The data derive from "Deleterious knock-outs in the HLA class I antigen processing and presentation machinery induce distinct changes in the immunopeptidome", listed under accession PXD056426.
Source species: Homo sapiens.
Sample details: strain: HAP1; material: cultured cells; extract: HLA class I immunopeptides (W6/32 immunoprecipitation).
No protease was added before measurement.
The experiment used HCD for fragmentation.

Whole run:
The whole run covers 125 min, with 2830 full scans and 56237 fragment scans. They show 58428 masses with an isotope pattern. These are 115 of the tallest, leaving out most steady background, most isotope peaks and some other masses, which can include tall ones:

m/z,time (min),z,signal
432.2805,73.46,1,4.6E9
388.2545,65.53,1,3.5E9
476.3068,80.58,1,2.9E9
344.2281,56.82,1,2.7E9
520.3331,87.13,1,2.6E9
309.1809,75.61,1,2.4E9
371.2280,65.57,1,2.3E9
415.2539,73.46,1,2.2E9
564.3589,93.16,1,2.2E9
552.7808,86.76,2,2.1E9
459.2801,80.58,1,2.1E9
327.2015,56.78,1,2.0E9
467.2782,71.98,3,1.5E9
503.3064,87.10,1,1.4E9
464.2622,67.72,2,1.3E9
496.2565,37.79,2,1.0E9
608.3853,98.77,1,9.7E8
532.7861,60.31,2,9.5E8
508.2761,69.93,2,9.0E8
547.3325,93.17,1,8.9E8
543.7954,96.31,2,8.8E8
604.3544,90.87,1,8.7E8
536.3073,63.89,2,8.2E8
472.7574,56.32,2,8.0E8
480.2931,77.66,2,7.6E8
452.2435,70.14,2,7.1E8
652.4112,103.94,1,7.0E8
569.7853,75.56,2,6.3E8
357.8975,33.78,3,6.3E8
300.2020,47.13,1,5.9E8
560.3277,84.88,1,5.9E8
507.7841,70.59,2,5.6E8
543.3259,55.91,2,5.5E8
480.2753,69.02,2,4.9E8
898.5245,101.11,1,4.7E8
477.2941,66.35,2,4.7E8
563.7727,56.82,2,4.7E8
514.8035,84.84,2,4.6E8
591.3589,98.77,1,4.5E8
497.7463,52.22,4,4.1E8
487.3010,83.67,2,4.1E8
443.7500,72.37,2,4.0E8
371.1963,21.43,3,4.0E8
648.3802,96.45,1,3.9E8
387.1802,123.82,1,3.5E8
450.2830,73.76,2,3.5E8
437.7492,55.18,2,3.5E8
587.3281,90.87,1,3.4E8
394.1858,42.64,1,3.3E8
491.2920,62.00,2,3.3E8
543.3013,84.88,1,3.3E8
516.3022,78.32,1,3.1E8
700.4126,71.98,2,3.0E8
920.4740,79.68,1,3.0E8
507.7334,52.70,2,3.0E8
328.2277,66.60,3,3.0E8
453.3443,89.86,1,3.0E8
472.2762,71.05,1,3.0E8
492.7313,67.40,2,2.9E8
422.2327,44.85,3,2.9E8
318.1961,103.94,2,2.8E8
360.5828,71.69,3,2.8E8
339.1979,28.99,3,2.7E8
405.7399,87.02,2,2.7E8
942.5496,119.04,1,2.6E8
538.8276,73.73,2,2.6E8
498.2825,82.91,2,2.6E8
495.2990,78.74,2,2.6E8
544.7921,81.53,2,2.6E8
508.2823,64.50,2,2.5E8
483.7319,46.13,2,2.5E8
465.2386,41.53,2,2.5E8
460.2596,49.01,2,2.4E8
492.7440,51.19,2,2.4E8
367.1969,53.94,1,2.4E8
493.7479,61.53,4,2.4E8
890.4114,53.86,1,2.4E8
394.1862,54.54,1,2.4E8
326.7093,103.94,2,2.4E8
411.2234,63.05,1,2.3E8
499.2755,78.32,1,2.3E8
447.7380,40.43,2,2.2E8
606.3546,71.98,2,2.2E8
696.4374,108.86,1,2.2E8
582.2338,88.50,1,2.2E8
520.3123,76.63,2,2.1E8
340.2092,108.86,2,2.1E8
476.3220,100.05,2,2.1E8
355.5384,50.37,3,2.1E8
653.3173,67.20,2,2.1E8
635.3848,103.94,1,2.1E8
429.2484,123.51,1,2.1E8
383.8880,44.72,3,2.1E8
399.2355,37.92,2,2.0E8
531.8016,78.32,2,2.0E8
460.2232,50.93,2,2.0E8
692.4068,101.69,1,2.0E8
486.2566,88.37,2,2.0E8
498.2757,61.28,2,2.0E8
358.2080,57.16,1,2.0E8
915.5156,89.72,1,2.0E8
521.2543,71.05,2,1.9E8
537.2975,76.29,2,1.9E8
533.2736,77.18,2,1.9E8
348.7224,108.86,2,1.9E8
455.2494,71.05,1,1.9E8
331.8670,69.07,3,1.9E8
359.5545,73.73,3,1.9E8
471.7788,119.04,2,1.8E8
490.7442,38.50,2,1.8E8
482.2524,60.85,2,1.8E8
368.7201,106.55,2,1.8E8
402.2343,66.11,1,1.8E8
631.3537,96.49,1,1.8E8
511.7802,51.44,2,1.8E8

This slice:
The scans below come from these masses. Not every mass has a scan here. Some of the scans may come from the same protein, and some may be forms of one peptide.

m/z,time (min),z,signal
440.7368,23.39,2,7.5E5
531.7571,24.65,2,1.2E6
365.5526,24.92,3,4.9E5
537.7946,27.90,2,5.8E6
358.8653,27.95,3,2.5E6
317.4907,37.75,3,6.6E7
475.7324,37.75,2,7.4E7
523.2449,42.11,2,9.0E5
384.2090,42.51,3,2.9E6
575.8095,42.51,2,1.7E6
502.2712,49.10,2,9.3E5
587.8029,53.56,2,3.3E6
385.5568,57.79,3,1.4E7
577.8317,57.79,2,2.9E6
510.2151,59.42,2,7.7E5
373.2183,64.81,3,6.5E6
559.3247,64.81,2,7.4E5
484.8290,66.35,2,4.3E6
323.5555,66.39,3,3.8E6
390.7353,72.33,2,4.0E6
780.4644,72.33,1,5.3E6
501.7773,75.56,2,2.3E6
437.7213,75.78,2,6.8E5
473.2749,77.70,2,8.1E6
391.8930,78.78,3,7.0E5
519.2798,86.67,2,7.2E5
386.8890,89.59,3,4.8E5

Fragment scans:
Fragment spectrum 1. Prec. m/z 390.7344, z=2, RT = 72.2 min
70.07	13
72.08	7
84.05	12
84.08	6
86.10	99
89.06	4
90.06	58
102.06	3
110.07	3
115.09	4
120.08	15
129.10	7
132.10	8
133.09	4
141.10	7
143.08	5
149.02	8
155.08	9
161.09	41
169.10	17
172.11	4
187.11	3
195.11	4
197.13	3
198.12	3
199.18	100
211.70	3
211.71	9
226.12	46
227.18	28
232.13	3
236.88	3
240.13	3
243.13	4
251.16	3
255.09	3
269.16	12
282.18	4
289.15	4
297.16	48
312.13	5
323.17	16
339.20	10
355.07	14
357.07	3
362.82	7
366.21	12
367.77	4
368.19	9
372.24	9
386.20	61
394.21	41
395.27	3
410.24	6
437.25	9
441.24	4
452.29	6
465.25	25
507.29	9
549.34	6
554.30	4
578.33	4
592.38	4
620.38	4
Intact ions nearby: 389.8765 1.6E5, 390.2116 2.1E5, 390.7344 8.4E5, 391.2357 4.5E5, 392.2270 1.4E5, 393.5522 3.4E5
Peak labels:
| m/z | ion |
|---|---|
| 90.06 | y1 |
| 161.09 | y2 |
| 232.13 | y3 |
| 289.15 | y4 |
| 386.20 | y5 |
| 554.30 | y7 |
| 227.18 | b2 |
| 395.27 | b4 |
| 549.34 | b6 |
| 620.38 | b7 |
| 143.08 | y2-H2O |
| 199.18 | a2 |
| 592.38 | a7 |
| 141.10 | internal PA-CO |
| 155.08 | internal PG |
| 169.10 | internal PA |
| 226.12 | internal APG |
| 282.18 | internal LPA |
| 297.16 | internal APGA |
| 323.17 | internal PAPG |
| 394.21 | internal PAPGA |
| 465.25 | internal PAPGAA |
| 70.07 | immonium P |
| 86.10 | immonium L/I |
Matches:
  LLPAPGAAA [99%]

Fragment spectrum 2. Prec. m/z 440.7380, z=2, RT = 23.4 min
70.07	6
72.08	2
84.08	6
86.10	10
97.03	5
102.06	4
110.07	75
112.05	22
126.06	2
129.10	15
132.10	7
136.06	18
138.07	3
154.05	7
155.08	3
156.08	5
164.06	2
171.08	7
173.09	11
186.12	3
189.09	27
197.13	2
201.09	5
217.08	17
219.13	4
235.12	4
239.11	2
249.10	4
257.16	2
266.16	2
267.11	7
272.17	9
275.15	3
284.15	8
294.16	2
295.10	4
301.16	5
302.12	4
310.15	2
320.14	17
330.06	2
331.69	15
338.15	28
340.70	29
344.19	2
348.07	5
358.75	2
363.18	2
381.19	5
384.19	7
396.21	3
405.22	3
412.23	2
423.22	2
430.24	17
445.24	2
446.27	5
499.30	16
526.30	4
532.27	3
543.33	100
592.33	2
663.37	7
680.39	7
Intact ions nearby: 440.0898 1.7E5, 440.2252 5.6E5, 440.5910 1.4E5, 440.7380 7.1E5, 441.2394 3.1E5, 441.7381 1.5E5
Peak labels:
| m/z | ion |
|---|---|
| 132.10 | y1 |
| 446.27 | y4 |
| 543.33 | y5 |
| 272.17 | y5 2+ |
| 680.39 | y6 |
| 340.70 | y6 2+ |
| 405.22 | y7 2+ |
| 201.09 | b2 |
| 338.15 | b3 |
| 526.30 | y5-NH3 |
| 331.69 | y6-H2O 2+ |
| 396.21 | y7-H2O 2+ |
| 320.14 | b3-H2O |
| 173.09 | a2 |
| 310.15 | a3 |
| 155.08 | internal PG |
| 235.12 | internal HP |
| 239.11 | internal EH-CO |
| 249.10 | internal EH-H2O |
| 267.11 | internal EH |
| 412.23 | internal PGTR |
| 70.07 | immonium P |
| 86.10 | immonium L/I |
| 102.06 | immonium E |
| 110.07 | immonium H |
Matches:
  AEHPGTRL [60%]
  AEHPLSRA [35%]

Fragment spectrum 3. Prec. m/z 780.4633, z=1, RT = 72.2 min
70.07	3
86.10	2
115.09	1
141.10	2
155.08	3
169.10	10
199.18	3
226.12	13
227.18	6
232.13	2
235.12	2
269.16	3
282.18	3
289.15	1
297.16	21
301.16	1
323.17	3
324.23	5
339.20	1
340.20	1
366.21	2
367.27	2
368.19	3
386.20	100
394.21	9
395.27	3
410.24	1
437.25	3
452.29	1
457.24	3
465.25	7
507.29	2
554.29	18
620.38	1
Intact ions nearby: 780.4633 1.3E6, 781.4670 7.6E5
The same neutral mass as scan 1, at another charge and at about the same time. Shared peaks include that scan's b2, b4, b7, y3, y4, y5 and y7.
Peak labels:
| m/z | ion |
|---|---|
| 232.13 | y3 |
| 289.15 | y4 |
| 386.20 | y5 |
| 457.24 | y6 |
| 554.29 | y7 |
| 227.18 | b2 |
| 324.23 | b3 |
| 395.27 | b4 |
| 620.38 | b7 |
| 199.18 | a2 |
| 367.27 | a4 |
| 141.10 | internal PA-CO |
| 155.08 | internal PG |
| 169.10 | internal PA |
| 226.12 | internal APG |
| 282.18 | internal LPA |
| 297.16 | internal APGA |
| 323.17 | internal PAPG |
| 394.21 | internal PAPGA |
| 465.25 | internal PAPGAA |
| 70.07 | immonium P |
| 86.10 | immonium L/I |
Matches:
  LLPAPGAAA [99%]

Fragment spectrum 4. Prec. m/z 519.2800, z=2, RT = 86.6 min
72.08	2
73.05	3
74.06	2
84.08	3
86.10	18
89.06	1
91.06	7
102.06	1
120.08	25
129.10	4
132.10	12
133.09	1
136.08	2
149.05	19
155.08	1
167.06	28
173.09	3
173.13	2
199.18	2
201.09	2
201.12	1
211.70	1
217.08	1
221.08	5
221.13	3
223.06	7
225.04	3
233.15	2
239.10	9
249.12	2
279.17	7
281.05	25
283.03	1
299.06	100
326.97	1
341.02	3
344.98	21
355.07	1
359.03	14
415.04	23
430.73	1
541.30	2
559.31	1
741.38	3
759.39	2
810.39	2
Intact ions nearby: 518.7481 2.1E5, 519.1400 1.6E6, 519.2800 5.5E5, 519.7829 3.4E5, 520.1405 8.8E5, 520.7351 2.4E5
Peak labels:
| m/z | ion |
|---|---|
| 132.10 | y1 |
| 279.17 | y2 |
| 201.09 | b2 |
| 759.39 | b7 |
| 741.38 | b7-H2O |
| 173.09 | a2 |
| 74.06 | immonium T |
| 84.08 | immonium K-NH3 |
| 86.10 | immonium L/I |
| 102.06 | immonium E |
| 120.08 | immonium F |
Matches:
  AEKESLTFL [90%]

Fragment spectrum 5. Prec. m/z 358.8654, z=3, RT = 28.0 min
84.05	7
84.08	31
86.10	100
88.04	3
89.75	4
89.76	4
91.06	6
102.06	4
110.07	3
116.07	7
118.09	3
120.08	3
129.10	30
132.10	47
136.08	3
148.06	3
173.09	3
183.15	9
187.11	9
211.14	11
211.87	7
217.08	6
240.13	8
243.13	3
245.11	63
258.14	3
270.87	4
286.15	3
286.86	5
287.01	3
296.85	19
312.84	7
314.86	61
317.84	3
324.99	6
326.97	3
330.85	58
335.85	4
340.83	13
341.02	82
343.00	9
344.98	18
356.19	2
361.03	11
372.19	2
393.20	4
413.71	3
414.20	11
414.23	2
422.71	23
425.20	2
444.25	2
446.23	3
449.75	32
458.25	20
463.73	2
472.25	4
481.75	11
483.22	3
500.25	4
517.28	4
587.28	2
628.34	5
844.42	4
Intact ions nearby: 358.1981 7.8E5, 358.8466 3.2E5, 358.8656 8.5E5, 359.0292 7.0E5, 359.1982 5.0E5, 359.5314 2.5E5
Peak labels:
| m/z | ion |
|---|---|
| 132.10 | y1 |
| 258.14 | b2 |
| 372.19 | b3 |
| 500.25 | b4 |
| 628.34 | b5 |
| 844.42 | b7 |
| 422.71 | b7 2+ |
| 472.25 | b8 2+ |
| 240.13 | b2-H2O |
| 483.22 | b4-NH3 |
| 356.19 | b6-H2O 2+ |
| 413.71 | b7-H2O 2+ |
| 414.20 | b7-NH3 2+ |
| 463.73 | b8-NH3 2+ |
| 444.25 | internal KTDV |
| 84.05 | immonium E-H2O |
| 84.08 | immonium K-NH3 |
| 86.10 | immonium L/I |
| 88.04 | immonium D |
| 102.06 | immonium E |
Matches:
  KENQKTDVL [99%]

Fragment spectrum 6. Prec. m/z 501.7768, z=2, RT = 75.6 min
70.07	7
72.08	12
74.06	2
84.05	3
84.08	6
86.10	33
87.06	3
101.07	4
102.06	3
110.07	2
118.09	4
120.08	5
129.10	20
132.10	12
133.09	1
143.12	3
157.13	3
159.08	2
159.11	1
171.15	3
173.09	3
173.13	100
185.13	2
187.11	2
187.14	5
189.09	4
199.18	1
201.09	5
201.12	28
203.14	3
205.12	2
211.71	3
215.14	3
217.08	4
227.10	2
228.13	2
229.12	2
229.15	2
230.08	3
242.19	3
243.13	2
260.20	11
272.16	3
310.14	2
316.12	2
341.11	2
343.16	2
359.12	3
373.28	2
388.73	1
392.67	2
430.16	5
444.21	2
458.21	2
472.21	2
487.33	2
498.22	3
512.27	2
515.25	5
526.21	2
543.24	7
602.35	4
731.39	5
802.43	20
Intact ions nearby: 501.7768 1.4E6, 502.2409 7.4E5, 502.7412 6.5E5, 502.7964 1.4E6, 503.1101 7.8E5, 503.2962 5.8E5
Peak labels:
| m/z | ion |
|---|---|
| 132.10 | y1 |
| 260.20 | y2 |
| 373.28 | y3 |
| 487.33 | y4 |
| 602.35 | y5 |
| 731.39 | y6 |
| 802.43 | y7 |
| 201.12 | b2 |
| 272.16 | b3 |
| 242.19 | y2-H2O |
| 498.22 | b5-H2O |
| 173.13 | a2 |
| 157.13 | internal LA-CO |
| 173.09 | internal AE-CO |
| 185.13 | internal LA |
| 201.09 | internal AE |
| 228.13 | internal NL |
| 230.08 | internal DN |
| 316.12 | internal AED |
| 341.11 | internal EDN-H2O |
| 343.16 | internal DNL |
| 359.12 | internal EDN |
| 430.16 | internal AEDN |
| 472.21 | internal EDNL |
| 84.05 | immonium E-H2O |
| 84.08 | immonium K-NH3 |
| 86.10 | immonium L/I |
| 87.06 | immonium N |
| 102.06 | immonium E |
Matches:
  SLAEDNLKL [99%]

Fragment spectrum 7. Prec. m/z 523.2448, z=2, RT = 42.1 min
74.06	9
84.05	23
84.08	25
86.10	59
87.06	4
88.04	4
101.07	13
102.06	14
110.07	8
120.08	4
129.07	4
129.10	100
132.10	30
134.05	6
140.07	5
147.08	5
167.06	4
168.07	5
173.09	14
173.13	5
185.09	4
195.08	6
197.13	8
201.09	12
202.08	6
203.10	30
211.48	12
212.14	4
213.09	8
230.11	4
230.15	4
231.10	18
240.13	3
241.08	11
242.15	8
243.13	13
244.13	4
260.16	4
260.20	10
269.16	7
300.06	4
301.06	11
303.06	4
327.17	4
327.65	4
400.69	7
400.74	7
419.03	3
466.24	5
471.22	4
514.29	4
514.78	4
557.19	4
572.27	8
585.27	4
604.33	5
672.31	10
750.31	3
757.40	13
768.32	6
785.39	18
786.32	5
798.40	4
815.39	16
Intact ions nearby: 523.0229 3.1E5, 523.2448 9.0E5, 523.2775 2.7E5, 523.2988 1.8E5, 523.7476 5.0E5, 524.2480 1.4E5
Peak labels:
| m/z | ion |
|---|---|
| 132.10 | y1 |
| 260.16 | y2 |
| 604.33 | y5 |
| 241.08 | b2 |
| 557.19 | b5 |
| 786.32 | b7 |
| 242.15 | y2-H2O |
| 243.13 | y2-NH3 |
| 768.32 | b7-H2O |
| 84.05 | a1 |
| 213.09 | a2 |
| 74.06 | immonium T |
| 84.08 | immonium K-NH3 |
| 86.10 | immonium L/I |
| 87.06 | immonium N |
| 88.04 | immonium D |
| 101.07 | immonium Q |
| 102.06 | immonium E |
Matches:
  (-17.03)-QESNDKTQL [95%]

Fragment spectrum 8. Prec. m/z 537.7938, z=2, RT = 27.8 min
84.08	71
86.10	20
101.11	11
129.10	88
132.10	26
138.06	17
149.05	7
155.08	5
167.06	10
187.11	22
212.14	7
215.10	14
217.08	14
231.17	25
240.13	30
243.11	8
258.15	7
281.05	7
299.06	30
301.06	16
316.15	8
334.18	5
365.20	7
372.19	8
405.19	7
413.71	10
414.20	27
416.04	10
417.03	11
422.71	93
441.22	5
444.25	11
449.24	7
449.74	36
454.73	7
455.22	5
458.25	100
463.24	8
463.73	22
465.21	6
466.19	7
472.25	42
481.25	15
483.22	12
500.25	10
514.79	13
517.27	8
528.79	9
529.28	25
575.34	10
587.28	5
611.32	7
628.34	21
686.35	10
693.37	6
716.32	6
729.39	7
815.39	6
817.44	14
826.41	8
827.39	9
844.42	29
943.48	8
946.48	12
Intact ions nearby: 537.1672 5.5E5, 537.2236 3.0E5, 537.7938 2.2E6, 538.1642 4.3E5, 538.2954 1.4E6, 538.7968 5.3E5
Same neutral mass as scan 5, in a different charge state and at about the same time. Shared peaks include that scan's b2, b3, b4, b5, b7, b7 2+, b8 2+ and y1.
Peak labels:
| m/z | ion |
|---|---|
| 132.10 | y1 |
| 231.17 | y2 |
| 575.34 | y5 |
| 817.44 | y7 |
| 946.48 | y8 |
| 258.15 | b2 |
| 372.19 | b3 |
| 500.25 | b4 |
| 628.34 | b5 |
| 729.39 | b6 |
| 365.20 | b6 2+ |
| 844.42 | b7 |
| 422.71 | b7 2+ |
| 943.48 | b8 |
| 472.25 | b8 2+ |
| 240.13 | b2-H2O |
| 483.22 | b4-NH3 |
| 611.32 | b5-NH3 |
| 826.41 | b7-H2O |
| 827.39 | b7-NH3 |
| 413.71 | b7-H2O 2+ |
| 414.20 | b7-NH3 2+ |
| 463.24 | b8-H2O 2+ |
| 463.73 | b8-NH3 2+ |
| 101.11 | a1 |
| 528.79 | precursor-H2O 2+ |
| 529.28 | precursor-NH3 2+ |
| 187.11 | internal DV-CO |
| 215.10 | internal DV |
| 217.08 | internal TD |
| 243.11 | internal NQ |
| 316.15 | internal TDV |
| 444.25 | internal KTDV |
| 84.08 | immonium K-NH3 |
| 86.10 | immonium L/I |
Matches:
  KENQKTDVL [99%]

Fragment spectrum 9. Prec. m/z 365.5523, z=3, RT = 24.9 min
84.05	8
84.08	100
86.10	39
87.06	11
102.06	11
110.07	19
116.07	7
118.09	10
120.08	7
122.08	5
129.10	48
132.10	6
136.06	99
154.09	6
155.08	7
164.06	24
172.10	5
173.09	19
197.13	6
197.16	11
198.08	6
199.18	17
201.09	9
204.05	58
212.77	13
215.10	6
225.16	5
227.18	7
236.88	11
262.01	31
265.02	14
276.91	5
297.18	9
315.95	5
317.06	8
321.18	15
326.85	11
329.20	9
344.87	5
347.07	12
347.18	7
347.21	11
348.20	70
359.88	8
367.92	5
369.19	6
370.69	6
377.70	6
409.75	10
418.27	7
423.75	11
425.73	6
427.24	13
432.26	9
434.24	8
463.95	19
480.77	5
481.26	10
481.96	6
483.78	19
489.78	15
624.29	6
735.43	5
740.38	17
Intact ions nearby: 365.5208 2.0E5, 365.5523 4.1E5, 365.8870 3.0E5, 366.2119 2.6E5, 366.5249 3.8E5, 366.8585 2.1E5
Peak labels:
| m/z | ion |
|---|---|
| 118.09 | y1 |
| 369.19 | y3 |
| 740.38 | y6 |
| 370.69 | y6 2+ |
| 427.24 | y7 2+ |
| 483.78 | y8 2+ |
| 432.26 | b7 2+ |
| 215.10 | y2-NH3 |
| 225.16 | b2-NH3 |
| 423.75 | b7-NH3 2+ |
| 480.77 | b8-NH3 2+ |
| 359.88 | precursor-NH3 3+ |
| 84.08 | immonium K-NH3 |
| 86.10 | immonium L/I |
| 87.06 | immonium N |
| 110.07 | immonium H |
Matches:
  KLLNTRHNV [99%]

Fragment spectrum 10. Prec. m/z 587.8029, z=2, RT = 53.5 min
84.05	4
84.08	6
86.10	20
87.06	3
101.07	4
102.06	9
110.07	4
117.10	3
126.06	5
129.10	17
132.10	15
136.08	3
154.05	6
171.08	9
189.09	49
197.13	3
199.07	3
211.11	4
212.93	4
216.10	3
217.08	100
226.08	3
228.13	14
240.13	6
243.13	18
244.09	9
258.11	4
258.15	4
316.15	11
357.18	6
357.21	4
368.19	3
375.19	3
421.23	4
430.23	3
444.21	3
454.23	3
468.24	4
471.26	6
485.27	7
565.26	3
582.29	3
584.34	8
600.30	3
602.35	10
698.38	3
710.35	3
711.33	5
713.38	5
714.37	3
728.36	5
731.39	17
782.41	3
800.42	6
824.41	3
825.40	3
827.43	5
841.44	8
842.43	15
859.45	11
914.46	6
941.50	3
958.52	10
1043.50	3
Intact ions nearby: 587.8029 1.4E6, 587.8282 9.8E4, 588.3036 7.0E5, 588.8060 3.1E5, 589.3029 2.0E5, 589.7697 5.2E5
Peak labels:
| m/z | ion |
|---|---|
| 132.10 | y1 |
| 375.19 | y3 |
| 602.35 | y5 |
| 731.39 | y6 |
| 859.45 | y7 |
| 430.23 | y7 2+ |
| 958.52 | y8 |
| 217.08 | b2 |
| 316.15 | b3 |
| 444.21 | b4 |
| 800.42 | b7 |
| 914.46 | b8 |
| 1043.50 | b9 |
| 243.13 | y2-H2O |
| 357.18 | y3-H2O |
| 584.34 | y5-H2O |
| 713.38 | y6-H2O |
| 714.37 | y6-NH3 |
| 841.44 | y7-H2O |
| 842.43 | y7-NH3 |
| 421.23 | y7-H2O 2+ |
| 941.50 | y8-NH3 |
| 471.26 | y8-NH3 2+ |
| 199.07 | b2-H2O |
| 782.41 | b7-H2O |
| 189.09 | a2 |
| 216.10 | internal NE-CO |
| 226.08 | internal NE-H2O |
| 228.13 | internal VQ |
| 240.13 | internal EK-H2O |
| 244.09 | internal NE |
| 258.11 | internal QE |
| 258.15 | internal EK |
| 357.21 | internal EKV |
| 485.27 | internal VQEK |
| 84.05 | immonium E-H2O |
| 84.08 | immonium K-NH3 |
| 86.10 | immonium L/I |
| 87.06 | immonium N |
| 101.07 | immonium Q |
| 102.06 | immonium E |
Matches:
  SEVQEKVNEL [99%]

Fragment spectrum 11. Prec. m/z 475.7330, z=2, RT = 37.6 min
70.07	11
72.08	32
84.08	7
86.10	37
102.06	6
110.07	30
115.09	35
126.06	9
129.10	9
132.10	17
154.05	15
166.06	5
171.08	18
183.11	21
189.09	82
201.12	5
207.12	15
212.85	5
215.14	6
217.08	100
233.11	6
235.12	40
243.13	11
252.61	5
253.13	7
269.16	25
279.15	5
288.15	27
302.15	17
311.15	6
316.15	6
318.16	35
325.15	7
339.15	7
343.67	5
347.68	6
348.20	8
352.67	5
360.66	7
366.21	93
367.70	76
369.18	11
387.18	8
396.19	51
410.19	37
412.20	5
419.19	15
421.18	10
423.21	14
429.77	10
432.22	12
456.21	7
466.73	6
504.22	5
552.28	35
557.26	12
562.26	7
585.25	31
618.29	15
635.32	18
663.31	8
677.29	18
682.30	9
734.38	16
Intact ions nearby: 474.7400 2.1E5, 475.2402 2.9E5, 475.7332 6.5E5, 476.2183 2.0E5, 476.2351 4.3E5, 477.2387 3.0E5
Peak labels:
| m/z | ion |
|---|---|
| 132.10 | y1 |
| 269.16 | y2 |
| 366.21 | y3 |
| 552.28 | y5 |
| 456.21 | b5 |
| 585.25 | b6 |
| 682.30 | b7 |
| 410.19 | b8 2+ |
| 348.20 | y3-H2O |
| 663.31 | y6-H2O |
| 557.26 | a6 |
| 466.73 | precursor-H2O 2+ |
| 421.18 | internal GEPH |
| 70.07 | immonium P |
| 86.10 | immonium L/I |
| 102.06 | immonium E |
| 110.07 | immonium H |
Matches:
  PTAEGEPHL [99%]

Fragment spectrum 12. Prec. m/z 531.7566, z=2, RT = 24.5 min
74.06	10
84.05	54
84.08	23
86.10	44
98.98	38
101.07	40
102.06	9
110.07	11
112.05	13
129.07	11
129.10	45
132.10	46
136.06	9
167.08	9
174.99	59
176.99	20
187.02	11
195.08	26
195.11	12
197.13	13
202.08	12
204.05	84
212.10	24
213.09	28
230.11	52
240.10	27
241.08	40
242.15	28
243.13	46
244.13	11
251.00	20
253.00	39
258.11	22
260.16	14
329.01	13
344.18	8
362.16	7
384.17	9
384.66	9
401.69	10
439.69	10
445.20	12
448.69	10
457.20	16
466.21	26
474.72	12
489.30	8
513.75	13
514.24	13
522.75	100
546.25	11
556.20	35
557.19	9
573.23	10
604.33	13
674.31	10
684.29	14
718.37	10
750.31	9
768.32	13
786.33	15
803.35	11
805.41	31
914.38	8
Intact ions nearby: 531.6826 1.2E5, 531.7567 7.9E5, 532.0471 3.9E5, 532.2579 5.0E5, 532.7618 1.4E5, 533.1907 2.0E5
Compared with scan 7, this peptide measures about 17.02 Da heavier. Recurring here: scan 7's y1, y2 and y5. Moved by the same mass: that scan's b2 to 258.11, b7 to 803.35.
Peak labels:
| m/z | ion |
|---|---|
| 132.10 | y1 |
| 260.16 | y2 |
| 489.30 | y4 |
| 604.33 | y5 |
| 718.37 | y6 |
| 805.41 | y7 |
| 258.11 | b2 |
| 803.35 | b7 |
| 466.21 | b8 2+ |
| 242.15 | y2-H2O |
| 243.13 | y2-NH3 |
| 344.18 | y3-NH3 |
| 240.10 | b2-H2O |
| 241.08 | b2-NH3 |
| 556.20 | b5-H2O |
| 557.19 | b5-NH3 |
| 684.29 | b6-H2O |
| 786.33 | b7-NH3 |
| 914.38 | b8-NH3 |
| 457.20 | b8-H2O 2+ |
| 101.07 | a1 |
| 230.11 | a2 |
| 522.75 | precursor-H2O 2+ |
| 202.08 | internal SN |
| 244.13 | internal DK |
| 445.20 | internal SNDK |
| 74.06 | immonium T |
| 84.05 | immonium E-H2O |
| 84.08 | immonium K-NH3 |
| 86.10 | immonium L/I |
| 102.06 | immonium E |
Matches:
  QESNDKTQL [99%]

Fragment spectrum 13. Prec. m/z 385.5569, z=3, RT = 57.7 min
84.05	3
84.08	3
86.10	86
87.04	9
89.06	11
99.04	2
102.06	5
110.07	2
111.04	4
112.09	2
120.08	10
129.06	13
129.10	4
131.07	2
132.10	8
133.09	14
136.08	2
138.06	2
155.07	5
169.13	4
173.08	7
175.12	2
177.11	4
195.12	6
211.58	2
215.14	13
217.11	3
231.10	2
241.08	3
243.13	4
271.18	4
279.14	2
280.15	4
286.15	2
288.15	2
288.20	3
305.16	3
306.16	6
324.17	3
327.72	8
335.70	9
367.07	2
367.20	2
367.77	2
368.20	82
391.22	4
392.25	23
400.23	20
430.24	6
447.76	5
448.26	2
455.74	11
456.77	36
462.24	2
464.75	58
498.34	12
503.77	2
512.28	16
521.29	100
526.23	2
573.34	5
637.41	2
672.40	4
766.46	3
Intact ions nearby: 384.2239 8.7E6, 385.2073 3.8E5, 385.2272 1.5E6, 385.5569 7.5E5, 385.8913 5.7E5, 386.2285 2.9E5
Peak labels:
| m/z | ion |
|---|---|
| 132.10 | y1 |
| 288.20 | y2 |
| 498.34 | y4 |
| 327.72 | y5 2+ |
| 392.25 | y6 2+ |
| 456.77 | y7 2+ |
| 521.29 | y8 2+ |
| 243.13 | b2 |
| 512.28 | b8 2+ |
| 271.18 | y2-NH3 |
| 637.41 | y5-NH3 |
| 766.46 | y6-NH3 |
| 447.76 | y7-H2O 2+ |
| 448.26 | y7-NH3 2+ |
| 503.77 | b8-NH3 2+ |
| 215.14 | a2 |
| 286.15 | internal ER |
| 84.05 | immonium E-H2O |
| 86.10 | immonium L/I |
| 102.06 | immonium E |
| 112.09 | immonium R-NH3 |
Matches:
  IEEERPIRL [99%]

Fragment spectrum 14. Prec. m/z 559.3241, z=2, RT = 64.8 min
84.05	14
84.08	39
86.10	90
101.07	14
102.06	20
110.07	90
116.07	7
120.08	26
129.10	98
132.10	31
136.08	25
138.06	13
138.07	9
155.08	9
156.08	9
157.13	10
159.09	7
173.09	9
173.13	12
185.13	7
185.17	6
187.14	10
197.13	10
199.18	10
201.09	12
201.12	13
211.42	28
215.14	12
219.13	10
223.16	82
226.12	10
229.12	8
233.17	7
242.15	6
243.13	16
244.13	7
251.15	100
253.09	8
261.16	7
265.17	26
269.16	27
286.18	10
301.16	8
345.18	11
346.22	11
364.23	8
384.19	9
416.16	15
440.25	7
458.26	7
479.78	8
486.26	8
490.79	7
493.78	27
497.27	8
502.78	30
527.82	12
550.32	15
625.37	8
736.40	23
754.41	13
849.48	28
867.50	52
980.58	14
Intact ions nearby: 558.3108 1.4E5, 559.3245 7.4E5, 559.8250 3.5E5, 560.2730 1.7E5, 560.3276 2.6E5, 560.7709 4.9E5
Peak labels:
| m/z | ion |
|---|---|
| 132.10 | y1 |
| 269.16 | y2 |
| 384.19 | y3 |
| 497.27 | y4 |
| 625.37 | y5 |
| 754.41 | y6 |
| 867.50 | y7 |
| 980.58 | y8 |
| 490.79 | y8 2+ |
| 251.15 | b2 |
| 364.23 | b3 |
| 849.48 | b7 |
| 493.78 | b8 2+ |
| 736.40 | y6-H2O |
| 346.22 | b3-H2O |
| 223.16 | a2 |
| 550.32 | precursor-H2O 2+ |
| 201.12 | internal ID-CO |
| 215.14 | internal LE-CO |
| 229.12 | internal ID |
| 243.13 | internal LE |
| 253.09 | internal DH |
| 486.26 | internal EKID |
| 84.05 | immonium E-H2O |
| 84.08 | immonium K-NH3 |
| 86.10 | immonium L/I |
| 102.06 | immonium E |
| 110.07 | immonium H |
Matches:
  HLLEKIDHL [99%]

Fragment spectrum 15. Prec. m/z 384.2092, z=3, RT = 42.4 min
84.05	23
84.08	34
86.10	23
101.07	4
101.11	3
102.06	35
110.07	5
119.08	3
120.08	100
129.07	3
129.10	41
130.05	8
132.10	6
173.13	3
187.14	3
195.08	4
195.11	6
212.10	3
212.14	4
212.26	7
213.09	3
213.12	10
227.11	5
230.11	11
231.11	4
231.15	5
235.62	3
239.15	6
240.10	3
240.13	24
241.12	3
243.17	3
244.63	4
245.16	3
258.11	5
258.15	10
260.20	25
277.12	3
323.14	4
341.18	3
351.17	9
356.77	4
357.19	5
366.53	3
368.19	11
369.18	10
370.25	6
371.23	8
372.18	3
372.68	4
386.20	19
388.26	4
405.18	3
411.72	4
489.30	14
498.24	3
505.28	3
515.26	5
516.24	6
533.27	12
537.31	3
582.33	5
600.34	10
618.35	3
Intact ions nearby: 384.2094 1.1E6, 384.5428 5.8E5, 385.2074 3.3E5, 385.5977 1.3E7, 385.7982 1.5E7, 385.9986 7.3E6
Peak labels:
| m/z | ion |
|---|---|
| 132.10 | y1 |
| 260.20 | y2 |
| 388.26 | y3 |
| 489.30 | y4 |
| 245.16 | y4 2+ |
| 618.35 | y5 |
| 258.15 | b2 |
| 386.20 | b3 |
| 533.27 | b4 |
| 243.17 | y2-NH3 |
| 370.25 | y3-H2O |
| 371.23 | y3-NH3 |
| 600.34 | y5-H2O |
| 240.13 | b2-H2O |
| 241.12 | b2-NH3 |
| 368.19 | b3-H2O |
| 369.18 | b3-NH3 |
| 515.26 | b4-H2O |
| 516.24 | b4-NH3 |
| 101.11 | a1 |
| 505.28 | a4 |
| 212.10 | internal TQ-H2O |
| 230.11 | internal TQ |
| 240.10 | internal EQ-H2O |
| 258.11 | internal EQ |
| 277.12 | internal FE |
| 405.18 | internal EQF |
| 84.05 | immonium E-H2O |
| 84.08 | immonium K-NH3 |
| 86.10 | immonium L/I |
| 101.07 | immonium Q |
| 102.06 | immonium E |
| 120.08 | immonium F |
Matches:
  KEQFETQKL [99%]

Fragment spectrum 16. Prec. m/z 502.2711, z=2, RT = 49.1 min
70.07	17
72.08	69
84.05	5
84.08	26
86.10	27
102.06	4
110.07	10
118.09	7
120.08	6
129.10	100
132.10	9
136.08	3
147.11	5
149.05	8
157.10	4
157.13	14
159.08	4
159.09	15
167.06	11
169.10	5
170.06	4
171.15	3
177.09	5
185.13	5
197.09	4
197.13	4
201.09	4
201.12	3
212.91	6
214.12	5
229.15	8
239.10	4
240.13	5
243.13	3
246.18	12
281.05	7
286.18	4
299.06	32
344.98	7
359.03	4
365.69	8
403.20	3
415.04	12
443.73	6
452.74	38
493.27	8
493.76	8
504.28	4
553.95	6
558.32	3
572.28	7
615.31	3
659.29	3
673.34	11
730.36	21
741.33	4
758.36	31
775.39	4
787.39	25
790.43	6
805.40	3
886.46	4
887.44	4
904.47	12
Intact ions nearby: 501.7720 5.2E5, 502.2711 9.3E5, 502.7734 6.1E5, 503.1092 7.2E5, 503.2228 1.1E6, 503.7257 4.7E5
Peak labels:
| m/z | ion |
|---|---|
| 118.09 | y1 |
| 246.18 | y2 |
| 790.43 | y6 |
| 904.47 | y7 |
| 452.74 | y7 2+ |
| 214.12 | b2 |
| 572.28 | b5 |
| 758.36 | b6 |
| 886.46 | b7 |
| 443.73 | b7 2+ |
| 229.15 | y2-NH3 |
| 887.44 | y7-NH3 |
| 197.09 | b2-NH3 |
| 741.33 | b6-NH3 |
| 730.36 | a6 |
| 493.27 | precursor-H2O 2+ |
| 493.76 | precursor-NH3 2+ |
| 558.32 | internal RSWK |
| 72.08 | immonium V |
| 84.08 | immonium K-NH3 |
| 159.09 | immonium W |
Matches:
  VNDRSWKV [80%]
  none of these [20%]

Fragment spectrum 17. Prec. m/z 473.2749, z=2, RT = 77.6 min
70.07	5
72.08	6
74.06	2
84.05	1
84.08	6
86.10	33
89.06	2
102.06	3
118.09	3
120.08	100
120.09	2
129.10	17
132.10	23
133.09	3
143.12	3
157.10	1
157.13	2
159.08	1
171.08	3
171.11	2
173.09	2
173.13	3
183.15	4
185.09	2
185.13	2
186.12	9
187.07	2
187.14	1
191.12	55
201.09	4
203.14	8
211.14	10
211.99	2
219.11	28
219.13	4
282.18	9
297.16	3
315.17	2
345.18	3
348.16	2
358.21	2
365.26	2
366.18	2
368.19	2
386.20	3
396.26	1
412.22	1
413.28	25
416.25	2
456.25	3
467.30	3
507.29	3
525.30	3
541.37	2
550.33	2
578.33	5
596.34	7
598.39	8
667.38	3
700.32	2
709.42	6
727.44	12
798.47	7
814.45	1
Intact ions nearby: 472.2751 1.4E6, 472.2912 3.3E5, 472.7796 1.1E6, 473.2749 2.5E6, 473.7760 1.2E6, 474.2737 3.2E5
Peak labels:
| m/z | ion |
|---|---|
| 132.10 | y1 |
| 203.14 | y2 |
| 413.28 | y4 |
| 541.37 | y5 |
| 598.39 | y6 |
| 727.44 | y7 |
| 798.47 | y8 |
| 219.11 | b2 |
| 348.16 | b3 |
| 814.45 | b8 |
| 185.13 | y2-H2O |
| 709.42 | y7-H2O |
| 191.12 | a2 |
| 159.08 | internal EG-CO |
| 173.09 | internal AE-CO |
| 183.15 | internal PL-CO |
| 186.12 | internal GK |
| 187.07 | internal EG |
| 201.09 | internal AE |
| 211.14 | internal PL |
| 282.18 | internal PLA |
| 297.16 | internal EGK-H2O |
| 315.17 | internal EGK |
| 386.20 | internal AEGK |
| 396.26 | internal GKPL |
| 412.22 | internal EGKP |
| 70.07 | immonium P |
| 84.05 | immonium E-H2O |
| 84.08 | immonium K-NH3 |
| 86.10 | immonium L/I |
| 102.06 | immonium E |
| 120.08 | immonium F |
Matches:
  FAEGKPLAL [99%]

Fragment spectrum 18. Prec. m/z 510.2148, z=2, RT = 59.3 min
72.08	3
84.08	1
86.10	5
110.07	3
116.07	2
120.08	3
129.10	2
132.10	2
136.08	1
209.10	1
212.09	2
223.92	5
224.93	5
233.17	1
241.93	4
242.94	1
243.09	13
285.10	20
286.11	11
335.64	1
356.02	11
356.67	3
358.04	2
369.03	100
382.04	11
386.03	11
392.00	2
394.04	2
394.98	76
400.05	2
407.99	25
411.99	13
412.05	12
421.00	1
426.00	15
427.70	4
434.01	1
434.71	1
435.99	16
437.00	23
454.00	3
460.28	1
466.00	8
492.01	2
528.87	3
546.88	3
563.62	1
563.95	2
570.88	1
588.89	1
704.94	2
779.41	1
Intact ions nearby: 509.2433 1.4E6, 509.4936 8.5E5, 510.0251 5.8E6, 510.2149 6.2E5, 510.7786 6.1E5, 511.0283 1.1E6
Peak labels: none
Matches: not identified

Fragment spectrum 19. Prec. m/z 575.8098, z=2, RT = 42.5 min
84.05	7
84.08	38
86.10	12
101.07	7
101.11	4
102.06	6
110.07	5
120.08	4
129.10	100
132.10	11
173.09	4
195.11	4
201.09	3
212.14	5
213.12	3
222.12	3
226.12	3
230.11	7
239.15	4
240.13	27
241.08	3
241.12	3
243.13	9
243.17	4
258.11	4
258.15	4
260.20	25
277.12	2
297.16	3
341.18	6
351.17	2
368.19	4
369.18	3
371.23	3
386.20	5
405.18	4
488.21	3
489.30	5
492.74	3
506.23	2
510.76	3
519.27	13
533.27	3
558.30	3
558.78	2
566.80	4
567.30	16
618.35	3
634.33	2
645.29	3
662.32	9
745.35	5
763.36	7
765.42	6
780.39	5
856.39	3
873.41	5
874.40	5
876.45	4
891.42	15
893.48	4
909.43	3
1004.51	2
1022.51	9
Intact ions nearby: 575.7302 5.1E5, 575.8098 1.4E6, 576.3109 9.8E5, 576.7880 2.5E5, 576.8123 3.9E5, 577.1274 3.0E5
The same neutral mass as scan 15, in a different charge state and at about the same time. Recurring here: scan 15's b2, b3, b4, y1, y2, y4 and y5.
Peak labels:
| m/z | ion |
|---|---|
| 132.10 | y1 |
| 260.20 | y2 |
| 489.30 | y4 |
| 618.35 | y5 |
| 765.42 | y6 |
| 893.48 | y7 |
| 1022.51 | y8 |
| 258.15 | b2 |
| 386.20 | b3 |
| 533.27 | b4 |
| 662.32 | b5 |
| 763.36 | b6 |
| 891.42 | b7 |
| 243.17 | y2-NH3 |
| 371.23 | y3-NH3 |
| 876.45 | y7-NH3 |
| 1004.51 | y8-H2O |
| 240.13 | b2-H2O |
| 241.12 | b2-NH3 |
| 368.19 | b3-H2O |
| 369.18 | b3-NH3 |
| 645.29 | b5-NH3 |
| 745.35 | b6-H2O |
| 873.41 | b7-H2O |
| 874.40 | b7-NH3 |
| 101.11 | a1 |
| 566.80 | precursor-H2O 2+ |
| 567.30 | precursor-NH3 2+ |
| 230.11 | internal TQ |
| 258.11 | internal EQ |
| 277.12 | internal FE |
| 405.18 | internal EQF |
| 506.23 | internal QFET |
| 84.05 | immonium E-H2O |
| 84.08 | immonium K-NH3 |
| 86.10 | immonium L/I |
| 101.07 | immonium Q |
| 102.06 | immonium E |
| 120.08 | immonium F |
Matches:
  KEQFETQKL [99%]

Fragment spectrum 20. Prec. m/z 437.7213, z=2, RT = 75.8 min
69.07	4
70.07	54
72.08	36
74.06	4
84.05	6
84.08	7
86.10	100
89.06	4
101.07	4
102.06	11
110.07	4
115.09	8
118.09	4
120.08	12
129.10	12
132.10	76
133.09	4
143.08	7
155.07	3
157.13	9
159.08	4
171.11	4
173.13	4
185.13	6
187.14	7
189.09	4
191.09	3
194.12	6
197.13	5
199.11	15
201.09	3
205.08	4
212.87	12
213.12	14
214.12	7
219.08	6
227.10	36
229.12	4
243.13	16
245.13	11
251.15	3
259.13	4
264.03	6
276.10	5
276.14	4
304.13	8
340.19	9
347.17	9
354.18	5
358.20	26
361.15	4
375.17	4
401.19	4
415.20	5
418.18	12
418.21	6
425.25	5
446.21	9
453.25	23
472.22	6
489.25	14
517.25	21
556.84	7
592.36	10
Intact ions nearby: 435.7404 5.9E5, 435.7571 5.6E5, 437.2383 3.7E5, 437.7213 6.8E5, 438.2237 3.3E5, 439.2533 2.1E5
Peak labels:
| m/z | ion |
|---|---|
| 132.10 | y1 |
| 358.20 | y3 |
| 143.08 | b2 |
| 214.12 | b3 |
| 361.15 | b4 |
| 418.18 | b5 |
| 517.25 | b6 |
| 243.13 | y2-H2O |
| 340.19 | y3-H2O |
| 354.18 | b5-CH4SO |
| 453.25 | b6-CH4SO |
| 115.09 | a2 |
| 489.25 | a6 |
| 197.13 | internal VP |
| 199.11 | internal PE-CO |
| 219.08 | internal AM(+15.99) |
| 227.10 | internal PE |
| 276.10 | internal AM(+15.99)G |
| 304.13 | internal M(+15.99)GV |
| 375.17 | internal AM(+15.99)GV |
| 401.19 | internal M(+15.99)GVP |
| 70.07 | immonium P |
| 72.08 | immonium V |
| 84.05 | immonium E-H2O |
| 86.10 | immonium L/I |
| 102.06 | immonium E |
Matches:
  AAAM(+15.99)GVPEI [99%]

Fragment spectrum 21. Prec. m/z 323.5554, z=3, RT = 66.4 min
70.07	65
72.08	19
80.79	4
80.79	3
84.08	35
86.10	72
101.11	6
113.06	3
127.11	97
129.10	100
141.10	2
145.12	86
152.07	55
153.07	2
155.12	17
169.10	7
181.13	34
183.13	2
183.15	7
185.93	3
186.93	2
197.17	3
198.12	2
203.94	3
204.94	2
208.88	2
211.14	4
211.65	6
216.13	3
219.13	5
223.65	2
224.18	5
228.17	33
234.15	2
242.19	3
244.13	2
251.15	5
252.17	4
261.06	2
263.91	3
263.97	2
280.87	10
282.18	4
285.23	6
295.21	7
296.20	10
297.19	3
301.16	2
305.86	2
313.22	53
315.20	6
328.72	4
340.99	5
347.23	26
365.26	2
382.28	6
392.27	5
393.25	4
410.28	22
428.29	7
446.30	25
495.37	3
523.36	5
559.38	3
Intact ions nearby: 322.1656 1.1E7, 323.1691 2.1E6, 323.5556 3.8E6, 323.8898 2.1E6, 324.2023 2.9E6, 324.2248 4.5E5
Peak labels:
| m/z | ion |
|---|---|
| 219.13 | y2 |
| 347.23 | y3 |
| 446.30 | y4 |
| 223.65 | y4 2+ |
| 559.38 | y5 |
| 328.72 | y6 2+ |
| 242.19 | b2 |
| 313.22 | b3 |
| 410.28 | b4 |
| 523.36 | b5 |
| 428.29 | y4-H2O |
| 224.18 | b2-H2O |
| 295.21 | b3-H2O |
| 296.20 | b3-NH3 |
| 392.27 | b4-H2O |
| 393.25 | b4-NH3 |
| 101.11 | a1 |
| 285.23 | a3 |
| 382.28 | a4 |
| 495.37 | a5 |
| 282.18 | internal IAP |
| 297.19 | internal VKS-H2O |
| 315.20 | internal VKS |
| 70.07 | immonium P |
| 72.08 | immonium V |
| 84.08 | immonium K-NH3 |
| 86.10 | immonium L/I |
Matches:
  KIAPLVKSL [99%]

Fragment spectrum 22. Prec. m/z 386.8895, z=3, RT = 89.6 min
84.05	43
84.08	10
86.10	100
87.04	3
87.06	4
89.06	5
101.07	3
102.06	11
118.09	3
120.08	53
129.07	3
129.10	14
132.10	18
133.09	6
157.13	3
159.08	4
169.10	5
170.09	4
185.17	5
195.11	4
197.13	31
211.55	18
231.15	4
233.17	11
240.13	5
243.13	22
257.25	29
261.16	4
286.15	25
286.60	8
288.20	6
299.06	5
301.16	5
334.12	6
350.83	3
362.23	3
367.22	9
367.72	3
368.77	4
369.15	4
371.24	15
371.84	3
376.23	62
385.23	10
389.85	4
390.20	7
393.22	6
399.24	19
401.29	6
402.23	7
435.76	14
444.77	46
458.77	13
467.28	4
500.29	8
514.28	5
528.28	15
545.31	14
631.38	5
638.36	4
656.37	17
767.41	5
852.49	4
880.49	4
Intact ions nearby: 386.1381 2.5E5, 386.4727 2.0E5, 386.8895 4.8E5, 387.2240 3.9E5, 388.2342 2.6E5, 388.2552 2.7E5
Peak labels:
| m/z | ion |
|---|---|
| 132.10 | y1 |
| 288.20 | y2 |
| 528.28 | y4 |
| 656.37 | y5 |
| 385.23 | y6 2+ |
| 458.77 | y7 2+ |
| 243.13 | b2 |
| 390.20 | b3 |
| 631.38 | b5 |
| 514.28 | b8 2+ |
| 84.05 | immonium E-H2O |
| 84.08 | immonium K-NH3 |
| 86.10 | immonium L/I |
| 102.06 | immonium E |
| 120.08 | immonium F |
Matches:
  IEFIKHCRL [90%]

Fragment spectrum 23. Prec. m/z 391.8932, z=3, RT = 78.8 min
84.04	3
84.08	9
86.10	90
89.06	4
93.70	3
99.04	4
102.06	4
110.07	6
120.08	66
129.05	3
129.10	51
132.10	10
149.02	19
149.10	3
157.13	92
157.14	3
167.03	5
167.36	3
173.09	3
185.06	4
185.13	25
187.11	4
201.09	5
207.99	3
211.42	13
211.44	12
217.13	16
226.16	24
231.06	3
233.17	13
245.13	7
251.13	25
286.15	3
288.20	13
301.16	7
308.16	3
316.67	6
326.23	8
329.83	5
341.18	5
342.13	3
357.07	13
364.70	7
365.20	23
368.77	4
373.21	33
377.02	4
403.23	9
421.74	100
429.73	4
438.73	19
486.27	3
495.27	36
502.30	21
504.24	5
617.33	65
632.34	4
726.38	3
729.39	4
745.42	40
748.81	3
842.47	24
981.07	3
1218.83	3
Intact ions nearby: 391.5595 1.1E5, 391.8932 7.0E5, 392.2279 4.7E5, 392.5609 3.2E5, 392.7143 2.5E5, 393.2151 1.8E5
Peak labels:
| m/z | ion |
|---|---|
| 132.10 | y1 |
| 288.20 | y2 |
| 403.23 | y3 |
| 502.30 | y4 |
| 617.33 | y5 |
| 745.42 | y6 |
| 373.21 | y6 2+ |
| 842.47 | y7 |
| 421.74 | y7 2+ |
| 495.27 | y8 2+ |
| 185.13 | b2 |
| 364.70 | y6-NH3 2+ |
| 486.27 | y8-H2O 2+ |
| 157.13 | a2 |
| 217.13 | internal FP-CO |
| 226.16 | internal PK |
| 245.13 | internal FP |
| 341.18 | internal PKD |
| 84.08 | immonium K-NH3 |
| 86.10 | immonium L/I |
| 120.08 | immonium F |
Matches:
  ALFPKDVDRL [99%]

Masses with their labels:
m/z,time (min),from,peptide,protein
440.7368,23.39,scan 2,AEHPGTRL (uncertain),"TOPBP1, if the peptide is right"
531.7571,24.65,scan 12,QESNDKTQL,ANAPC1
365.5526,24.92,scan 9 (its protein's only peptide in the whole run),KLLNTRHNV,SDF2 (rests on one peptide)
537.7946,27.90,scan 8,KENQKTDVL,BCOR
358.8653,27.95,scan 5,KENQKTDVL,BCOR
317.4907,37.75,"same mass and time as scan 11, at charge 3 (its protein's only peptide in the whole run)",PTAEGEPHL,TMCO4 (rests on one peptide)
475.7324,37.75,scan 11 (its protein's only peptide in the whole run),PTAEGEPHL,TMCO4 (rests on one peptide)
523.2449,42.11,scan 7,(-17.03)-QESNDKTQL,ANAPC1
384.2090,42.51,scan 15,KEQFETQKL,CENPE
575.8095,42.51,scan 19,KEQFETQKL,CENPE
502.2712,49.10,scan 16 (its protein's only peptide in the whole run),VNDRSWKV (uncertain),"MIX23, if the peptide is right (rests on one peptide)"
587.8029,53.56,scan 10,SEVQEKVNEL,CENPE
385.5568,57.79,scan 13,IEEERPIRL,ITPR3
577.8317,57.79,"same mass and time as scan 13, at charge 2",IEEERPIRL,ITPR3
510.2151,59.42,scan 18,unlabelled,-
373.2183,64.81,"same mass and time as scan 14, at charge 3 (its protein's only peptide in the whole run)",HLLEKIDHL,MCUB (rests on one peptide)
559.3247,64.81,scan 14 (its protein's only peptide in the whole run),HLLEKIDHL,MCUB (rests on one peptide)
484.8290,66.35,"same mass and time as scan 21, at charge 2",KIAPLVKSL,FADS2
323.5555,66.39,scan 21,KIAPLVKSL,FADS2
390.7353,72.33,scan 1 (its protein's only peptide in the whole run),LLPAPGAAA,RYK (rests on one peptide)
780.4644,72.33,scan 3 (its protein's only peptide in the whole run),LLPAPGAAA,RYK (rests on one peptide)
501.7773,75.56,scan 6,SLAEDNLKL,TRIP11
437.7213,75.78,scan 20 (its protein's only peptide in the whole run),AAAM(+15.99)GVPEI,ASRGL1 (rests on one peptide)
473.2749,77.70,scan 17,FAEGKPLAL,PIK3C3
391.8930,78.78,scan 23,ALFPKDVDRL,PYGL
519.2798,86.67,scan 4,AEKESLTFL,TOPBP1
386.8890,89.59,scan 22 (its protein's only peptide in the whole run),IEFIKHCRL,CCDC180 (rests on one peptide)

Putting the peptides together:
- Scans 10, 15 and 19: 2 peptides of Centromere-associated protein E (CENPE, Q02224). These scans cover residues 1541-1550 and 1650-1658 of its 2701 residues.